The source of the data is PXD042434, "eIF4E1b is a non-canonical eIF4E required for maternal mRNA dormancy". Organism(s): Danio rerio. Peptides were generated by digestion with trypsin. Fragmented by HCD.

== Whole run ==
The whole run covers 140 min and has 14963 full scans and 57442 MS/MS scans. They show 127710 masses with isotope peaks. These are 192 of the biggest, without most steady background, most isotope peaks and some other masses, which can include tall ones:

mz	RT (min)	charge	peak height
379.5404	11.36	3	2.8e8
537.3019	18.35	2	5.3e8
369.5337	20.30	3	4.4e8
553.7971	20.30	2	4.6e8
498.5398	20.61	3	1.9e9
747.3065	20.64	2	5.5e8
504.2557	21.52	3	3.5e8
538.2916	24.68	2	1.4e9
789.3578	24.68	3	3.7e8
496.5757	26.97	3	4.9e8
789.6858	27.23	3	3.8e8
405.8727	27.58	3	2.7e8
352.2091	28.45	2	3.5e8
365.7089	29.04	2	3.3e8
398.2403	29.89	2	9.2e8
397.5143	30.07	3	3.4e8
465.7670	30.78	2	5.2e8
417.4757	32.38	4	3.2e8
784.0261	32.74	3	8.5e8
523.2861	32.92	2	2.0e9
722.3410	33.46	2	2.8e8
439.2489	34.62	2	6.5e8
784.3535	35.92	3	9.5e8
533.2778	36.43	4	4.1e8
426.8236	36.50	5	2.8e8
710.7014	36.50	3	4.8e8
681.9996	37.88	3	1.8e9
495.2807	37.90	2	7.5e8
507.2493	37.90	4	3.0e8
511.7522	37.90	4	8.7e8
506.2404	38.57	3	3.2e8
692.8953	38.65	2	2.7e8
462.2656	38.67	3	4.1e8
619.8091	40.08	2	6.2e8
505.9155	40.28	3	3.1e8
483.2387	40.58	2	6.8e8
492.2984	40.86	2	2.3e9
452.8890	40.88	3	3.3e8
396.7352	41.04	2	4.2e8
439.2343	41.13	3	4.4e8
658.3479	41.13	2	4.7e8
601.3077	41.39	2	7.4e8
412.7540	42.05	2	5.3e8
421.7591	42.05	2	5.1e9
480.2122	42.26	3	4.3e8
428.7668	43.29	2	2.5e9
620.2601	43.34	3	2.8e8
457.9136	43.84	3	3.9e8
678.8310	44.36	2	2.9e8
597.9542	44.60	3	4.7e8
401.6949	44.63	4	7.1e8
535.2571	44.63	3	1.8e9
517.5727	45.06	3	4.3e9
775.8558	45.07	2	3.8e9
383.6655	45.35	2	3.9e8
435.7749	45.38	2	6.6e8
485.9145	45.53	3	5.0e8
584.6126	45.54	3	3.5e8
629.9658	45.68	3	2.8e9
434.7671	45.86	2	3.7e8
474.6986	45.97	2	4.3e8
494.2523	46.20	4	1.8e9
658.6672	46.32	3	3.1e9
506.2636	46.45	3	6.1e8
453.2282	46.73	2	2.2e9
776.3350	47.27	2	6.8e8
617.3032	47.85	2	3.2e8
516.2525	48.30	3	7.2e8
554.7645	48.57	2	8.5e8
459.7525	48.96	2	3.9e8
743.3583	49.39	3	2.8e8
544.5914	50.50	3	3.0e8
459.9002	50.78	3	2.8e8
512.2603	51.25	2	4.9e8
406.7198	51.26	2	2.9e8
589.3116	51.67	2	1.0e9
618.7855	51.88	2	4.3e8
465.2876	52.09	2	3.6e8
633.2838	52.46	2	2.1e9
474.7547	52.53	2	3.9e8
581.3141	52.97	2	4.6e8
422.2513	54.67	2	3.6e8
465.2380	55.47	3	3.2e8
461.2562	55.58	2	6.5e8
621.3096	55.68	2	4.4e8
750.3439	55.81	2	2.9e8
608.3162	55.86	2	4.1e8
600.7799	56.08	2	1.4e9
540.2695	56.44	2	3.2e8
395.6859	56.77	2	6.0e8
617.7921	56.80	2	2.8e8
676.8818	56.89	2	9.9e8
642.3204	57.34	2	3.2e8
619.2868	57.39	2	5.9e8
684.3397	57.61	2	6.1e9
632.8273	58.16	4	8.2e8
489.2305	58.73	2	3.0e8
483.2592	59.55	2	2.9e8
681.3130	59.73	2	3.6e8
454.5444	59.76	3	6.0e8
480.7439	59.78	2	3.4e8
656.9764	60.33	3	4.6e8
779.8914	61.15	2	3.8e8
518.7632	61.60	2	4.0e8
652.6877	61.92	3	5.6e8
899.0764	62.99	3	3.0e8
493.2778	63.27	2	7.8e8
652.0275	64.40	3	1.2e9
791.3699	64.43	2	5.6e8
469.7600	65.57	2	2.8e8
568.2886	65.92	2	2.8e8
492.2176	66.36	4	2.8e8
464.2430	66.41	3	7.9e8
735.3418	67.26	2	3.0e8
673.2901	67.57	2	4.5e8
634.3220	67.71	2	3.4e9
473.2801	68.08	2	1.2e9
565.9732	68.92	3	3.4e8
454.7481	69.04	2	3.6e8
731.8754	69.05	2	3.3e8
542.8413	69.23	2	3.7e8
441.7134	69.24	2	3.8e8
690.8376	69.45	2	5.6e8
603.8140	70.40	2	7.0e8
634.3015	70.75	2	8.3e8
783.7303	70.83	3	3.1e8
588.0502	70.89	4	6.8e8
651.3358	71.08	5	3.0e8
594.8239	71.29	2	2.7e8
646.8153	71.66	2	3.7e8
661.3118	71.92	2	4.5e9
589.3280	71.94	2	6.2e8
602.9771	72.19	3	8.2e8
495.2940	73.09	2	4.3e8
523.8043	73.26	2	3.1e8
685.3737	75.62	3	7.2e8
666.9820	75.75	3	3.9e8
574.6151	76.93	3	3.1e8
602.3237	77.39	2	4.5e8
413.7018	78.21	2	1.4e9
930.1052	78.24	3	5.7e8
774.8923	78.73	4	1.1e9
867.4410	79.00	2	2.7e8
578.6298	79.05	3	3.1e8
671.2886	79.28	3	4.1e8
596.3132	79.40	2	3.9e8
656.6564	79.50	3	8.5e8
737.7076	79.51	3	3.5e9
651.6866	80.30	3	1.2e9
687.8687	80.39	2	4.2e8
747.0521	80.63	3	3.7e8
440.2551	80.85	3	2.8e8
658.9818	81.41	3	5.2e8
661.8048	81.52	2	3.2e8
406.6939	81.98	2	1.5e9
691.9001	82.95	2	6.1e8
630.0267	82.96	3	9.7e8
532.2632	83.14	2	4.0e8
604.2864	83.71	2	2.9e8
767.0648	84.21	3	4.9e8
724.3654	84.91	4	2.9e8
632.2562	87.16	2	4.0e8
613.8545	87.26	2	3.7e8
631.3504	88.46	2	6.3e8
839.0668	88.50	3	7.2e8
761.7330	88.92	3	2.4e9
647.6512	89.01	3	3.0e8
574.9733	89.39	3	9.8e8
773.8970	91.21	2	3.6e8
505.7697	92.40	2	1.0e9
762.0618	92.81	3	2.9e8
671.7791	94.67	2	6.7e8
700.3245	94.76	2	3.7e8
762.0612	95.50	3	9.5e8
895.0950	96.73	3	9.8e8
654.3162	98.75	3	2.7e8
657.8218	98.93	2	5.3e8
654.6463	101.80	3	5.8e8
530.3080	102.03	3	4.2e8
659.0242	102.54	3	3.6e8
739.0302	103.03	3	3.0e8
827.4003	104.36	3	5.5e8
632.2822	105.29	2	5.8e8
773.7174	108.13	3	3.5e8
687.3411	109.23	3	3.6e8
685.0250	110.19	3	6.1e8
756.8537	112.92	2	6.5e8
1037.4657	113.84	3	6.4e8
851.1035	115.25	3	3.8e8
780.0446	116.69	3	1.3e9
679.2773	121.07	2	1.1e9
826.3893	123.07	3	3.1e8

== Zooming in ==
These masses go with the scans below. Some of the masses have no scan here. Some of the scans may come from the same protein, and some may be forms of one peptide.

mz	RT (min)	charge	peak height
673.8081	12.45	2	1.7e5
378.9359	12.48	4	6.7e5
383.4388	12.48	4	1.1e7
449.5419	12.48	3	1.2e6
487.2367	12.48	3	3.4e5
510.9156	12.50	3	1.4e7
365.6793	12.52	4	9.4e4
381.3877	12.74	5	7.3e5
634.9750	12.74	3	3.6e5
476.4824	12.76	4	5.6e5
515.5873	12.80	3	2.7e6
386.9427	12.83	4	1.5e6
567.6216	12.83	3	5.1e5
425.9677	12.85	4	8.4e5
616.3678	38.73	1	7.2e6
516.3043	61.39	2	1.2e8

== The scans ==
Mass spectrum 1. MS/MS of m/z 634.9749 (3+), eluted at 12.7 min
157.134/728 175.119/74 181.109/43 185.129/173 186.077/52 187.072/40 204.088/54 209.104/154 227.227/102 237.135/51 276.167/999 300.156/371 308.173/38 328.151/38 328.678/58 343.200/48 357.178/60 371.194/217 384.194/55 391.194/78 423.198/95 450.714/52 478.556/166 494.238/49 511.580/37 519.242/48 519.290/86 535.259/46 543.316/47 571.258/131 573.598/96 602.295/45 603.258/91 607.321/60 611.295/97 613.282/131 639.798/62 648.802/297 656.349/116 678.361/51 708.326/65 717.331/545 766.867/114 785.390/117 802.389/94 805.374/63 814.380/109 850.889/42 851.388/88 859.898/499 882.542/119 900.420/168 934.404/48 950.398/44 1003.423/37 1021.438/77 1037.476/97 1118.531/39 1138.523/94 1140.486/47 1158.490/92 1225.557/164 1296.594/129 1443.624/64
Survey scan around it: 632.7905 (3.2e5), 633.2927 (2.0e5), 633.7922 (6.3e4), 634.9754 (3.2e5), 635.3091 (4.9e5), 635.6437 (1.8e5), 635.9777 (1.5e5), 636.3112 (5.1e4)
Proposed peptides:
- AIDAVHASTHDEHKDTR, 99%
Protein: PAT1 homolog 2 (patl2, E7FAC4)
What each peak is:
ion	m/z
y1	175.12
y2	276.17
y3	391.19
y4	519.29
y5	656.35
y5++	328.68
y6	785.39
y7	900.42
y7++	450.71
y8	1037.48
y8++	519.24
y9	1138.52
y10	1225.56
y10++	613.28
y11	1296.59
y11++	648.80
y12++	717.33
y13++	766.87
y14++	802.39
y14+++	535.26
y15++	859.90
y15+++	573.60
y16+++	611.30
b2	185.13
b3	300.16
b4	371.19
b6	607.32
b7	678.36
b11	1118.53
b15++	814.38
y6-H2O++	384.19
y11-H2O++	639.80
y12-H2O++	708.33
y15-H2O++	850.89
y15-NH3++	851.39
b15-H2O++	805.37
a2	157.13
a4	343.20
internal HA-CO	181.11
internal DA	187.07
internal HA	209.10
internal VH	237.14
internal AVH	308.17
internal DAVH	423.20

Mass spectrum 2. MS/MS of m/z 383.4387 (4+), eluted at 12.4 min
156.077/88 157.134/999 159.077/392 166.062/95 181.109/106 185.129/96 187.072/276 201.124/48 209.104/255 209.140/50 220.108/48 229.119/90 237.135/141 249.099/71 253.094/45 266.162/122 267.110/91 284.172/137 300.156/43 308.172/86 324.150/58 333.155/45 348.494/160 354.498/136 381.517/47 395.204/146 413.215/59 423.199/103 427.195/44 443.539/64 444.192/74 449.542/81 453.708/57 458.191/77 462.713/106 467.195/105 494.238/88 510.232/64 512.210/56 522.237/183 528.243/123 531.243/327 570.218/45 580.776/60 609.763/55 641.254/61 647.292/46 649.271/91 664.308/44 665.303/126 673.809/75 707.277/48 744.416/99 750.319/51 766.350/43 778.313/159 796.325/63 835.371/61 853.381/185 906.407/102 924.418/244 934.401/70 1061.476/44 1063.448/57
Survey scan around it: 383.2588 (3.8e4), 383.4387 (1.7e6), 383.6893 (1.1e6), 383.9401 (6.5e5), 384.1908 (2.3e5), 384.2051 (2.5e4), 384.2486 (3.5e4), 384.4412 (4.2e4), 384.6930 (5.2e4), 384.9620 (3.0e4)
Against scan 1, this peptide measures about 372.18 Da lighter. The peaks in common include that scan's b2 and b3. Shifted by that mass, divided by the ion's charge: scan 1's y5 to 284.17 (y2 here), y6 to 413.22 (y3 here), y7 to 528.24 (y4 here), y8 to 665.30 (y5 here), y8++ to 333.16 (y5++ here).
Proposed peptides:
- AIDAVHASTHDEHK, 99%
Protein: PAT1 homolog 2 (patl2, E7FAC4)
What each peak is:
ion	m/z
y2	284.17
y3	413.22
y4	528.24
y5	665.30
y5++	333.16
y6	766.35
y7	853.38
y7++	427.20
y8	924.42
y8++	462.71
y9	1061.48
y9++	531.24
y9+++	354.50
y10++	580.78
y12++	673.81
y12+++	449.54
b2	185.13
b3	300.16
y2-H2O	266.16
y3-H2O	395.20
y4-H2O	510.23
y5-H2O	647.29
y5-H2O++	324.15
y7-H2O	835.37
y8-H2O	906.41
y8-H2O++	453.71
y9-H2O++	522.24
a2	157.13
internal AS	159.08
internal HA-CO	181.11
internal DA	187.07
internal ID-CO	201.12
internal HA	209.10
internal VH-CO	209.14
internal ID	229.12
internal VH	237.14
internal EH-H2O	249.10
internal HD	253.09
internal EH	267.11
internal AVH	308.17
internal DAVH	423.20

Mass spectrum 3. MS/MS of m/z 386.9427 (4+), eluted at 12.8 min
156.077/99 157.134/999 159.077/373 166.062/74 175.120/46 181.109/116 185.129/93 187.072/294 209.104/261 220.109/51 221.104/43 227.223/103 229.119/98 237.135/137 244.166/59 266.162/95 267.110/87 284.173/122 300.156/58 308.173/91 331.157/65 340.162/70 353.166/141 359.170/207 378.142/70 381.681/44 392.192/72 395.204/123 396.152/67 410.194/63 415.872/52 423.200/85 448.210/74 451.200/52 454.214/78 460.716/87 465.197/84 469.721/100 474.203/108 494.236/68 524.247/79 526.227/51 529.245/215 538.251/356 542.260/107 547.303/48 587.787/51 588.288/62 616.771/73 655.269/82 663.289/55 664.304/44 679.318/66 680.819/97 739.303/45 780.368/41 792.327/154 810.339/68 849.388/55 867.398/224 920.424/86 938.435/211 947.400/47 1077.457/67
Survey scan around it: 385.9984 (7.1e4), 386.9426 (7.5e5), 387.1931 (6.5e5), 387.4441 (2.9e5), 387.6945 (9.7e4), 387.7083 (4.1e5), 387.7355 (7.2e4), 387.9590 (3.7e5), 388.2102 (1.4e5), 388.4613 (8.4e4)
Proposed peptides: no reliable match

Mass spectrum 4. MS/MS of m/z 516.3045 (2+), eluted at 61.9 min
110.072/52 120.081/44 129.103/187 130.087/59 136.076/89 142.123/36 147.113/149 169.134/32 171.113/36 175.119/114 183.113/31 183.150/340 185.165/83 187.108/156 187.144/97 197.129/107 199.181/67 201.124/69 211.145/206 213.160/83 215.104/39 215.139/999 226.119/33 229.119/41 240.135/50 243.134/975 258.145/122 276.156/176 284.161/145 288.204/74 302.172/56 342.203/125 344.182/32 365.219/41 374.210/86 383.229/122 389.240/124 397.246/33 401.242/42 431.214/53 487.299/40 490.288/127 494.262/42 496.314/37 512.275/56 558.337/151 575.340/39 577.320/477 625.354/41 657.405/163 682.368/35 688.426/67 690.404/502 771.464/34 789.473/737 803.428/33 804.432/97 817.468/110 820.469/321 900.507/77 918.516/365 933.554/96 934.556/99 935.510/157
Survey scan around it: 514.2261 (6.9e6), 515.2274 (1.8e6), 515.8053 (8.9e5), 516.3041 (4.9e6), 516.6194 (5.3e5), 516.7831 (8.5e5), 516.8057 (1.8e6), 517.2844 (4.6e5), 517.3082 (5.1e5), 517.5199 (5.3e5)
Proposed peptides:
- LEVLSTIEK, 99%
Protein: PAT1 homolog 2 (patl2, E7FAC4)
What each peak is:
ion	m/z
y1	147.11
y2	276.16
y3	389.24
y4	490.29
y5	577.32
y6	690.40
y7	789.47
y8	918.52
b2	243.13
b3	342.20
y1-H2O	129.10
y1-NH3	130.09
y2-H2O	258.15
y7-H2O	771.46
y8-H2O	900.51
b6-H2O	625.35
a2	215.14
internal LS-H2O	183.11
internal VL-CO	185.17
internal LS	201.12
internal VL	213.16
internal EV	229.12
internal LST-H2O	284.16
internal LST	302.17
internal TIE	344.18
internal VLST	401.24
internal STIE	431.21

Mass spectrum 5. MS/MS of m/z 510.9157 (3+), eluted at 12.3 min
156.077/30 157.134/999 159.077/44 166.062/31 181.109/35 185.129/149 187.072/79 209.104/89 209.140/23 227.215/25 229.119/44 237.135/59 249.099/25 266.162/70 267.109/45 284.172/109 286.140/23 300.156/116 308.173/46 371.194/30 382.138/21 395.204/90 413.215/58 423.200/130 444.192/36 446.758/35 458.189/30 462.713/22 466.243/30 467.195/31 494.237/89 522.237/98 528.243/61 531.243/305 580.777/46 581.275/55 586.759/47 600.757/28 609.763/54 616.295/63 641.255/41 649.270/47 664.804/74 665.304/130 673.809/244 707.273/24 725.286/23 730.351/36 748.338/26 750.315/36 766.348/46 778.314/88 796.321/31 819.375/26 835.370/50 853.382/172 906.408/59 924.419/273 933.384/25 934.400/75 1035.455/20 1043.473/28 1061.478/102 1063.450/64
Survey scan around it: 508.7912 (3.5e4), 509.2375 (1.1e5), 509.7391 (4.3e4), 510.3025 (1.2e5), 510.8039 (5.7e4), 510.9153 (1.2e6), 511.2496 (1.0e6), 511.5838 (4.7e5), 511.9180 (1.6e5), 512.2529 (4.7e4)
Same neutral mass as scan 2, at another charge and at about the same time. Recurring here: that scan's y6, y7, y8, y8++, y9, y9++, y10++ and y12++.
Proposed peptides:
- AIDAVHASTHDEHK, 99%
Protein: PAT1 homolog 2 (patl2, E7FAC4)
What each peak is:
ion	m/z
y2	284.17
y3	413.22
y4	528.24
y5	665.30
y6	766.35
y7	853.38
y8	924.42
y8++	462.71
y9	1061.48
y9++	531.24
y10++	580.78
y11++	616.30
y12++	673.81
y13++	730.35
b2	185.13
b3	300.16
b4	371.19
y2-H2O	266.16
y3-H2O	395.20
y6-H2O	748.34
y7-H2O	835.37
y8-H2O	906.41
y9-H2O	1043.47
y9-H2O++	522.24
y12-H2O++	664.80
a2	157.13
internal AS	159.08
internal HA-CO	181.11
internal DA	187.07
internal HA	209.10
internal VH-CO	209.14
internal ID	229.12
internal VH	237.14
internal EH-H2O	249.10
internal EH	267.11
internal DAV	286.14
internal AVH	308.17
internal HDE	382.14
internal DAVH	423.20
y10++ isotope	581.28

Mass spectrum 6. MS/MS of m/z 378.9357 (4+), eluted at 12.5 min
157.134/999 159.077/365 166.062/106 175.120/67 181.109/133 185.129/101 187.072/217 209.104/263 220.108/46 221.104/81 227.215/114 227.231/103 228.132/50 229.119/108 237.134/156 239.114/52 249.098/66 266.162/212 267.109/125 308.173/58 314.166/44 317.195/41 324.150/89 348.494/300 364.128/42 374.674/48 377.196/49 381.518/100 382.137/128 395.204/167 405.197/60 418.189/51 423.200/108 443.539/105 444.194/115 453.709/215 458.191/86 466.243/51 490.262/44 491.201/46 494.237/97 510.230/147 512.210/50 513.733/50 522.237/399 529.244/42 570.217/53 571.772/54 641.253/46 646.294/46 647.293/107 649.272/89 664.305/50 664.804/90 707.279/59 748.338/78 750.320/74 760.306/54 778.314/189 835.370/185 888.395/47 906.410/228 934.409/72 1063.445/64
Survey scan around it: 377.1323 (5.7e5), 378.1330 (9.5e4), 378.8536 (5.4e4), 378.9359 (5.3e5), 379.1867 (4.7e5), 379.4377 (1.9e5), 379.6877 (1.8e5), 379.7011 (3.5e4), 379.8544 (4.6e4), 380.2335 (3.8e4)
Relative to scan 5, the neutral mass is about 18.01 Da lighter. Recurring here: that scan's b2. Moved by the same mass: scan 5's y3 to 395.20, y4 to 510.23, y5 to 647.29, y6 to 748.34, y7 to 835.37.
Proposed peptides:
- AIDAVHASTHDE[-18.0106]HK, 75%
- AIDAVHASTHD[-18.0106]EHK, 5%
- none of these, 20%
Protein: PAT1 homolog 2 (patl2, E7FAC4), if the peptide is right
What each peak is, taking the likeliest candidate:
ion	m/z
y3	395.20
y4	510.23
y5	647.29
y5++	324.15
y6	748.34
y6++	374.67
y7	835.37
y7++	418.19
y8	906.41
y8++	453.71
y9++	522.24
y9+++	348.49
y10++	571.77
y10+++	381.52
y11+++	405.20
y12++	664.80
y12+++	443.54
b2	185.13
y2-H2O	266.16
y3-H2O	377.20
y8-H2O	888.40
a2	157.13
internal AS	159.08
internal HA-CO	181.11
internal DA	187.07
internal HA	209.10
internal E[-18.0106]H-CO	221.10
internal ID	229.12
internal VH	237.13
internal TH	239.11
internal E[-18.0106]H	249.10
internal AVH	308.17
internal HDE[-18.0106]	364.13
internal DAVH	423.20

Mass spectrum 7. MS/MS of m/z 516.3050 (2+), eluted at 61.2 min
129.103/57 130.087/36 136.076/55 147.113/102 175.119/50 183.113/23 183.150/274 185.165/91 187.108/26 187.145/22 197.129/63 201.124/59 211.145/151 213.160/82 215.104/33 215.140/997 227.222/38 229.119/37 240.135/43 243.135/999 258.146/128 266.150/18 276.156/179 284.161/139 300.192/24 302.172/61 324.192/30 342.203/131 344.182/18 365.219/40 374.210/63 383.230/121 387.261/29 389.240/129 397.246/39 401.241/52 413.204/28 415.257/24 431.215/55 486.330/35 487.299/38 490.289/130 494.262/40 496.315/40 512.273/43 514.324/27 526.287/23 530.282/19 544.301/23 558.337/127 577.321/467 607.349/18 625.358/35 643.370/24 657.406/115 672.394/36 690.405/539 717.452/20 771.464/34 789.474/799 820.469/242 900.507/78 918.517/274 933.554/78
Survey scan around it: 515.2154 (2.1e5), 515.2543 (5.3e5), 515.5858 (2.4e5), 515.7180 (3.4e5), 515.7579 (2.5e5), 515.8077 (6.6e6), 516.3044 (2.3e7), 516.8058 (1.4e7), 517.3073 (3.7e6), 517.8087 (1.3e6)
Same precursor as scan 4. The peaks in common include scan 4's y1, y2, y3, y4, y5, y6, y7 and y8.
Proposed peptides:
- LEVLSTIEK, 99%
Protein: PAT1 homolog 2 (patl2, E7FAC4)
What each peak is:
ion	m/z
y1	147.11
y2	276.16
y3	389.24
y4	490.29
y5	577.32
y6	690.41
y7	789.47
y8	918.52
b2	243.14
b3	342.20
b6	643.37
y1-H2O	129.10
y1-NH3	130.09
y2-H2O	258.15
y6-H2O	672.39
y7-H2O	771.46
y8-H2O	900.51
b3-H2O	324.19
b6-H2O	625.36
a2	215.14
internal LS-H2O	183.11
internal VL-CO	185.17
internal LS	201.12
internal VL	213.16
internal EV	229.12
internal LST-H2O	284.16
internal VLS	300.19
internal LST	302.17
internal TIE	344.18
internal VLST	401.24
internal LSTI	415.26
internal STIE	431.22

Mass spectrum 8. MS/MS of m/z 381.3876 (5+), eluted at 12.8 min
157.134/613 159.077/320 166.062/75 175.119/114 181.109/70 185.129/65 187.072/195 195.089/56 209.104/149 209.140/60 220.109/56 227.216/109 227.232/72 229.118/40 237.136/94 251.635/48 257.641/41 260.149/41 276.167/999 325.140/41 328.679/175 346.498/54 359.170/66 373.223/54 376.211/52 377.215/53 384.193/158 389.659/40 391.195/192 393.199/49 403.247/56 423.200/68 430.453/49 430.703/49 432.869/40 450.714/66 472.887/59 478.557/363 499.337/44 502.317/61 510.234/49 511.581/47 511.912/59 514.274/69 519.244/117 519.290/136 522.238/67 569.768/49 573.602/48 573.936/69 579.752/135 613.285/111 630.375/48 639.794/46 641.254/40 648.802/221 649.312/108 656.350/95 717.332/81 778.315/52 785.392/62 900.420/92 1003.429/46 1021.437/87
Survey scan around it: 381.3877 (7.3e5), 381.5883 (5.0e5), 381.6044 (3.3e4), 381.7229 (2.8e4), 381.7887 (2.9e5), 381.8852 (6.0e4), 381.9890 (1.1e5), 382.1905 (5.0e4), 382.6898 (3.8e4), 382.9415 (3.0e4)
Same neutral mass as scan 1, at another charge and at about the same time. The peaks in common include scan 1's y6, y7, y7++, y8++, y10++, y11++, y12++ and y15+++.
Proposed peptides:
- AIDAVHASTHDEHKDTR, 99%
Protein: PAT1 homolog 2 (patl2, E7FAC4)
What each peak is:
ion	m/z
y1	175.12
y2	276.17
y3	391.20
y4	519.29
y4++	260.15
y5	656.35
y5++	328.68
y6	785.39
y6++	393.20
y7	900.42
y7++	450.71
y8++	519.24
y8+++	346.50
y9++	569.77
y10++	613.29
y11++	648.80
y11+++	432.87
y12++	717.33
y12+++	478.56
y13+++	511.58
y15+++	573.60
b2	185.13
y4-NH3++	251.64
y6-H2O++	384.19
y8-H2O++	510.23
y11-H2O++	639.79
a2	157.13
internal AS	159.08
internal HA-CO	181.11
internal DA	187.07
internal HA	209.10
internal VH-CO	209.14
internal ID	229.12
internal VH	237.14
internal DAVH	423.20
y13+++ isotope	511.91
y15+++ isotope	573.94

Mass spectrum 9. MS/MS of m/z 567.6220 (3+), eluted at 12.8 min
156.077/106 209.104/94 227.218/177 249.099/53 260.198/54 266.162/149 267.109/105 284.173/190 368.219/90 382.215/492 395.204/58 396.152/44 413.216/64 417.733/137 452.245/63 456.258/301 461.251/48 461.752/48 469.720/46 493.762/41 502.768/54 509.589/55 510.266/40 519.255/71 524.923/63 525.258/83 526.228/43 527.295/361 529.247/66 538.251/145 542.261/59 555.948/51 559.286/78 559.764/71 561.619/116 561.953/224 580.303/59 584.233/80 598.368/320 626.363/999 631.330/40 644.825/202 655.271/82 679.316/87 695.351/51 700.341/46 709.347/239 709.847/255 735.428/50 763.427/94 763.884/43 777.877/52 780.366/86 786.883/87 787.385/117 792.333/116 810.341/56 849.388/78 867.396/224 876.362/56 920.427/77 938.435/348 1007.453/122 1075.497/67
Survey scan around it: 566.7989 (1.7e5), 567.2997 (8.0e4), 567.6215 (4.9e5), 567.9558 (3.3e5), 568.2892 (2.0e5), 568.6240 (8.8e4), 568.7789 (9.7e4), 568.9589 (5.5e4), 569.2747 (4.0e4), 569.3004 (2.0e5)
Proposed peptides: no reliable match

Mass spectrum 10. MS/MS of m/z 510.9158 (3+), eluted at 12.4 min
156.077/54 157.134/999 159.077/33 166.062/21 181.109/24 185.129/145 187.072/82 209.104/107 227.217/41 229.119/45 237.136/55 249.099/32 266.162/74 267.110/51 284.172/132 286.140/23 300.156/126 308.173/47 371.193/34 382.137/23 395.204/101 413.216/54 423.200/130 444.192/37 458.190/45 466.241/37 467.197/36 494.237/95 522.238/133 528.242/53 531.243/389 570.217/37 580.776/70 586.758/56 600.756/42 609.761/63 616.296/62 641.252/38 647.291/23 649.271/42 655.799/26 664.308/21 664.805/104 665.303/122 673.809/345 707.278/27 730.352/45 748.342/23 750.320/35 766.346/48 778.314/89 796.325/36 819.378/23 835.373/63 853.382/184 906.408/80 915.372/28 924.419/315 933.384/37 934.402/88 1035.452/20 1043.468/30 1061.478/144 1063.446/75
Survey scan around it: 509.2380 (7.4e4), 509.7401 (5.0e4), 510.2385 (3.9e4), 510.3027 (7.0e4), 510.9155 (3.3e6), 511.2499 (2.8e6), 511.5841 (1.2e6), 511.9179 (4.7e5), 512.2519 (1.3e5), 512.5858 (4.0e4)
The same neutral mass as scan 2, at another charge and at about the same time. The peaks in common include scan 2's y5, y6, y7, y8, y9, y9++, y10++ and y12++.
Proposed peptides:
- AIDAVHASTHDEHK, 99%
Protein: PAT1 homolog 2 (patl2, E7FAC4)
What each peak is:
ion	m/z
y2	284.17
y3	413.22
y4	528.24
y5	665.30
y6	766.35
y7	853.38
y8	924.42
y9	1061.48
y9++	531.24
y10++	580.78
y11++	616.30
y12++	673.81
y13++	730.35
b2	185.13
b3	300.16
b4	371.19
y2-H2O	266.16
y3-H2O	395.20
y5-H2O	647.29
y6-H2O	748.34
y7-H2O	835.37
y8-H2O	906.41
y9-H2O	1043.47
y9-H2O++	522.24
y12-H2O++	664.81
a2	157.13
internal AS	159.08
internal HA-CO	181.11
internal DA	187.07
internal HA	209.10
internal ID	229.12
internal VH	237.14
internal EH-H2O	249.10
internal EH	267.11
internal DAV	286.14
internal AVH	308.17
internal HDE	382.14
internal DAVH	423.20

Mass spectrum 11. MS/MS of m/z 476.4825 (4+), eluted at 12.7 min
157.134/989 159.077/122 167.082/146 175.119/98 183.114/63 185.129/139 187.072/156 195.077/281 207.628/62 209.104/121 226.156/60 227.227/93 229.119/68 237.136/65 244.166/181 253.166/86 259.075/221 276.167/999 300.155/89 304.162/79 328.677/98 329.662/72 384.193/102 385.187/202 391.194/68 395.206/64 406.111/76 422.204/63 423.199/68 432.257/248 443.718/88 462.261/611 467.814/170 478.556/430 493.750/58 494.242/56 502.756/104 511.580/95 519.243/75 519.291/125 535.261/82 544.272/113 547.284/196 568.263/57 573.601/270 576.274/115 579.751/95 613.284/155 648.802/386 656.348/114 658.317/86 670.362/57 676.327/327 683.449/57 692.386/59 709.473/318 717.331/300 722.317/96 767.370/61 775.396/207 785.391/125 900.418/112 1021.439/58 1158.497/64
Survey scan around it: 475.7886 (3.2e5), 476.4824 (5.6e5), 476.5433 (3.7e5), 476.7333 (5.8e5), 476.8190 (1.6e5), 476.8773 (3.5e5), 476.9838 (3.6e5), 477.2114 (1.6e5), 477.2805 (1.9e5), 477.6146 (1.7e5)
The same neutral mass as scan 8, at another charge and at about the same time. Recurring here: scan 8's y7, y8++, y10++, y11++, y12++, y12+++, y13+++ and y15+++.
Proposed peptides:
- AIDAVHASTHDEHKDTR, 99%
Protein: PAT1 homolog 2 (patl2, E7FAC4)
What each peak is:
ion	m/z
y1	175.12
y2	276.17
y3	391.19
y4	519.29
y5	656.35
y5++	328.68
y6	785.39
y7	900.42
y8++	519.24
y10++	613.28
y11++	648.80
y12++	717.33
y12+++	478.56
y13+++	511.58
y14+++	535.26
y15+++	573.60
b2	185.13
b3	300.16
b6++	304.16
y6-H2O++	384.19
a2	157.13
internal AS	159.08
internal DA	187.07
internal HA	209.10
internal ID	229.12
internal VH	237.14
internal EHK	395.21
internal DAVH	423.20
Likely also present: EM[+15.9949]M[+15.9949]TQVEDERK (3+, m/z 476.54): y3 432.26, y4 547.28, y5 676.33, y6 775.40

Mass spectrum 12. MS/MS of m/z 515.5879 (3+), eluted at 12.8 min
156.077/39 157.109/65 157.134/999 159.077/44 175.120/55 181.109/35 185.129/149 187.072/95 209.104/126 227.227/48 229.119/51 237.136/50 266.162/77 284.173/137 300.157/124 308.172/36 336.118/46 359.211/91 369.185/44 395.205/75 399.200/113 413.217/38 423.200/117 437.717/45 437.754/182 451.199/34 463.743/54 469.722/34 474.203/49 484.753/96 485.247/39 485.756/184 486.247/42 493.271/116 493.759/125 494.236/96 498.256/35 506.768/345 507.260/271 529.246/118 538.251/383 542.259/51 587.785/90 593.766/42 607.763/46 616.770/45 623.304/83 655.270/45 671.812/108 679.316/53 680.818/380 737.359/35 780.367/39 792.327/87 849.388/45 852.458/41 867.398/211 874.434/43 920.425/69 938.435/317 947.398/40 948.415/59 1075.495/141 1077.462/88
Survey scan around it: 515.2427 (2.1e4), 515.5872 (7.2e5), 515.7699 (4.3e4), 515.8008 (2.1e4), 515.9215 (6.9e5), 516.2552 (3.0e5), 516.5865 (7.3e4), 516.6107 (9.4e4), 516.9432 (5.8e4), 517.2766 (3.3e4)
Proposed peptides: none found

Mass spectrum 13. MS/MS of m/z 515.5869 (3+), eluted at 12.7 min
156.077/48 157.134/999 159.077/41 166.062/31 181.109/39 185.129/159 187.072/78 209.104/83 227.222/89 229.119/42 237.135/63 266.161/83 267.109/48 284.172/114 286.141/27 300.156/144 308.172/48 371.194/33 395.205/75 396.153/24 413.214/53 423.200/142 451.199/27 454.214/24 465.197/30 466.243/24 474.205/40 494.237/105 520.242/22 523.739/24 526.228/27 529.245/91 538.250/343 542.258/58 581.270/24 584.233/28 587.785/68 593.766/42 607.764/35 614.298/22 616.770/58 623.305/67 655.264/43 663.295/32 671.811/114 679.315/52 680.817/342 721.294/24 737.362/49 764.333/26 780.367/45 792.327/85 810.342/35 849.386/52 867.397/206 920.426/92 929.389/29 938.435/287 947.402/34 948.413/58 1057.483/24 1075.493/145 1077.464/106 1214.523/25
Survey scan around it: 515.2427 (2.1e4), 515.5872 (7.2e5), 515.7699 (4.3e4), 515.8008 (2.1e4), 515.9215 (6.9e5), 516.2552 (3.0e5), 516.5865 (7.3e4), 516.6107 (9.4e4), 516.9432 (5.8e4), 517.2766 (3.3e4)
Proposed peptides: no reliable match

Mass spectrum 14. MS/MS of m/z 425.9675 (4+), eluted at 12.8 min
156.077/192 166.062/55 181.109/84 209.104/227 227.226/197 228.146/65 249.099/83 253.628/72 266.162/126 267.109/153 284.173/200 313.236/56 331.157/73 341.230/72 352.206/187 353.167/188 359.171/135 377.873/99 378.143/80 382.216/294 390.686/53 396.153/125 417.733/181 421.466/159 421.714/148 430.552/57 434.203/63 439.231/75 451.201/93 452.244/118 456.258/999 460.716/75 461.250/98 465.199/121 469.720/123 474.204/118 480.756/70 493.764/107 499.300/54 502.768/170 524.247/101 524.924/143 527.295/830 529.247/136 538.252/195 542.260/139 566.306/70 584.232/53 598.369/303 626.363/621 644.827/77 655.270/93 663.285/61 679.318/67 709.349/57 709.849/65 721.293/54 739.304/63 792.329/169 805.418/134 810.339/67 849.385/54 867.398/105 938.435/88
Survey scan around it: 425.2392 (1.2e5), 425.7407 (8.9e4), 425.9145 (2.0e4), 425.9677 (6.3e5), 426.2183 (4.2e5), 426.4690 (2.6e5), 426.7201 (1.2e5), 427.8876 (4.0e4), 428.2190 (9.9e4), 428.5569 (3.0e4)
Proposed peptides: unknown

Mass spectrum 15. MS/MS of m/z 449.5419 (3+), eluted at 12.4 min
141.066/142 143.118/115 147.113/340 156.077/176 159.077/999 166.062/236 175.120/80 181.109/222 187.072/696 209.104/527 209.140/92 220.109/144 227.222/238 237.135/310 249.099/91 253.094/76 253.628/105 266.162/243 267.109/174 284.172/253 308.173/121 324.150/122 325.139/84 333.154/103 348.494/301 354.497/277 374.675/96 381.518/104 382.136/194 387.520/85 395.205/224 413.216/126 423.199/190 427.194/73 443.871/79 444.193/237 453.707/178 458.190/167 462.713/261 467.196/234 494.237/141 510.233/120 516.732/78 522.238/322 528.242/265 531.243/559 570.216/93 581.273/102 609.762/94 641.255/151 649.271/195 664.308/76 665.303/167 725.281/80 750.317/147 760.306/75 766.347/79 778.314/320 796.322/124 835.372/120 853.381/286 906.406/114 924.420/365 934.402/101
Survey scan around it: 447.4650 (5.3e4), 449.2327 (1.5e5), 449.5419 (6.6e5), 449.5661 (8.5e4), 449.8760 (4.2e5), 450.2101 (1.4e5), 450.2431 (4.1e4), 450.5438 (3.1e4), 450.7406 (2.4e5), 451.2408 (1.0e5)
Against scan 5, this peptide measures about 184.12 Da lighter. The two peak together, so the shorter may have broken off the longer in the ion source. Shared peaks include that scan's y3, y4, y5, y6, y7, y8, y8++ and y9++. Moved by the same mass: that scan's b4 to 187.07 (b2 here).
Proposed peptides:
- DAVHASTHDEHK, 99%
Protein: PAT1 homolog 2 (patl2, E7FAC4)
What each peak is:
ion	m/z
y1	147.11
y2	284.17
y3	413.22
y4	528.24
y5	665.30
y5++	333.15
y6	766.35
y7	853.38
y7++	427.19
y8	924.42
y8++	462.71
y9++	531.24
y9+++	354.50
y10+++	387.52
b2	187.07
b4	423.20
b5	494.24
b6	581.27
b9	934.40
y2-H2O	266.16
y3-H2O	395.21
y4-H2O	510.23
y5-H2O++	324.15
y6-H2O++	374.68
y7-H2O	835.37
y8-H2O	906.41
y8-H2O++	453.71
y9-H2O++	522.24
b7-H2O	664.31
a2	159.08
precursor-NH3+++	443.87
internal HA-CO	181.11
internal HA	209.10
internal VH-CO	209.14
internal VH	237.14
internal EH-H2O	249.10
internal HD	253.09
internal EH	267.11
internal AVH	308.17
internal HDE	382.14

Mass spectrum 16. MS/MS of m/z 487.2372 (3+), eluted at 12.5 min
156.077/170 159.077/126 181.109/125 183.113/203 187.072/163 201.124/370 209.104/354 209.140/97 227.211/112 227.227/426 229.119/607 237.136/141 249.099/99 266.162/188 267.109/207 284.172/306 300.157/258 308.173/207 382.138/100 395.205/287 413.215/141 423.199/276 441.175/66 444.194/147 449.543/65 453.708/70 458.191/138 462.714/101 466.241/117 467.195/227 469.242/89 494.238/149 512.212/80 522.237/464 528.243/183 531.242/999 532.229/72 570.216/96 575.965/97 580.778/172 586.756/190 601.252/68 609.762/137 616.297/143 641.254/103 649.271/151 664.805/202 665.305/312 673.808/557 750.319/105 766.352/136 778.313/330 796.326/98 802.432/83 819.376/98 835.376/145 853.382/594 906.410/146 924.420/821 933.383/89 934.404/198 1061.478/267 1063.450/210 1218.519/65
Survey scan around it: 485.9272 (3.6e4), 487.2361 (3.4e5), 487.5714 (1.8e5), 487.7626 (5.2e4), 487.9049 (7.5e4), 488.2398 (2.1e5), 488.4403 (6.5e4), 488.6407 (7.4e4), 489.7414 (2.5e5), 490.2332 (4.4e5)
Compared with scan 5, the neutral mass is about 71.04 Da lighter. The two peak together, so the shorter may have broken off the longer in the ion source. Recurring here: that scan's y7, y8, y8++, y9, y9++, y10++, y11++ and y12++. Shifted by that mass: that scan's b3 to 229.12 (b2 here), b4 to 300.16 (b3 here).
Proposed peptides:
- IDAVHASTHDEHK, 99%
Protein: PAT1 homolog 2 (patl2, E7FAC4)
What each peak is:
ion	m/z
y2	284.17
y3	413.22
y4	528.24
y5	665.31
y6	766.35
y7	853.38
y8	924.42
y8++	462.71
y9	1061.48
y9++	531.24
y10++	580.78
y11++	616.30
y12++	673.81
y12+++	449.54
b2	229.12
b3	300.16
y2-H2O	266.16
y3-H2O	395.21
y7-H2O	835.38
y8-H2O	906.41
y8-H2O++	453.71
y9-H2O++	522.24
y12-H2O++	664.81
a2	201.12
internal AS	159.08
internal HA-CO	181.11
internal DA	187.07
internal HA	209.10
internal VH-CO	209.14
internal VH	237.14
internal EH-H2O	249.10
internal EH	267.11
internal AVH	308.17
internal HDE	382.14
internal DAVH	423.20
internal STHD	441.18

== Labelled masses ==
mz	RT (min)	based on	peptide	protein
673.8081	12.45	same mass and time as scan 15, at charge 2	DAVHASTHDEHK	patl2
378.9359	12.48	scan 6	AIDAVHASTHDE[-18.0106]HK (uncertain)	patl2, if the peptide is right
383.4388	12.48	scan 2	AIDAVHASTHDEHK	patl2
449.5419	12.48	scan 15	DAVHASTHDEHK	patl2
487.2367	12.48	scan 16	IDAVHASTHDEHK	patl2
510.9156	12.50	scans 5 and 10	AIDAVHASTHDEHK	patl2
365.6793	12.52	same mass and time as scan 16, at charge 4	IDAVHASTHDEHK	patl2
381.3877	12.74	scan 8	AIDAVHASTHDEHKDTR	patl2
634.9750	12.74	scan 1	AIDAVHASTHDEHKDTR	patl2
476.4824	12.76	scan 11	AIDAVHASTHDEHKDTR	patl2
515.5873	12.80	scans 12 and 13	unlabelled	-
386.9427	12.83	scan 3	unlabelled	-
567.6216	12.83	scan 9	unlabelled	-
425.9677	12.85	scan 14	unlabelled	-
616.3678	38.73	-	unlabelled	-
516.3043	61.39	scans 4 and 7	LEVLSTIEK	patl2

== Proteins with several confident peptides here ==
- Scans 1, 2, 4, 5, 7, 8, 10, 11, 15 and 16: 5 peptides of PAT1 homolog 2 (patl2, E7FAC4). These scans cover residues 450-466 and 470-478 of its 714 residues. Scan 6 may belong here too.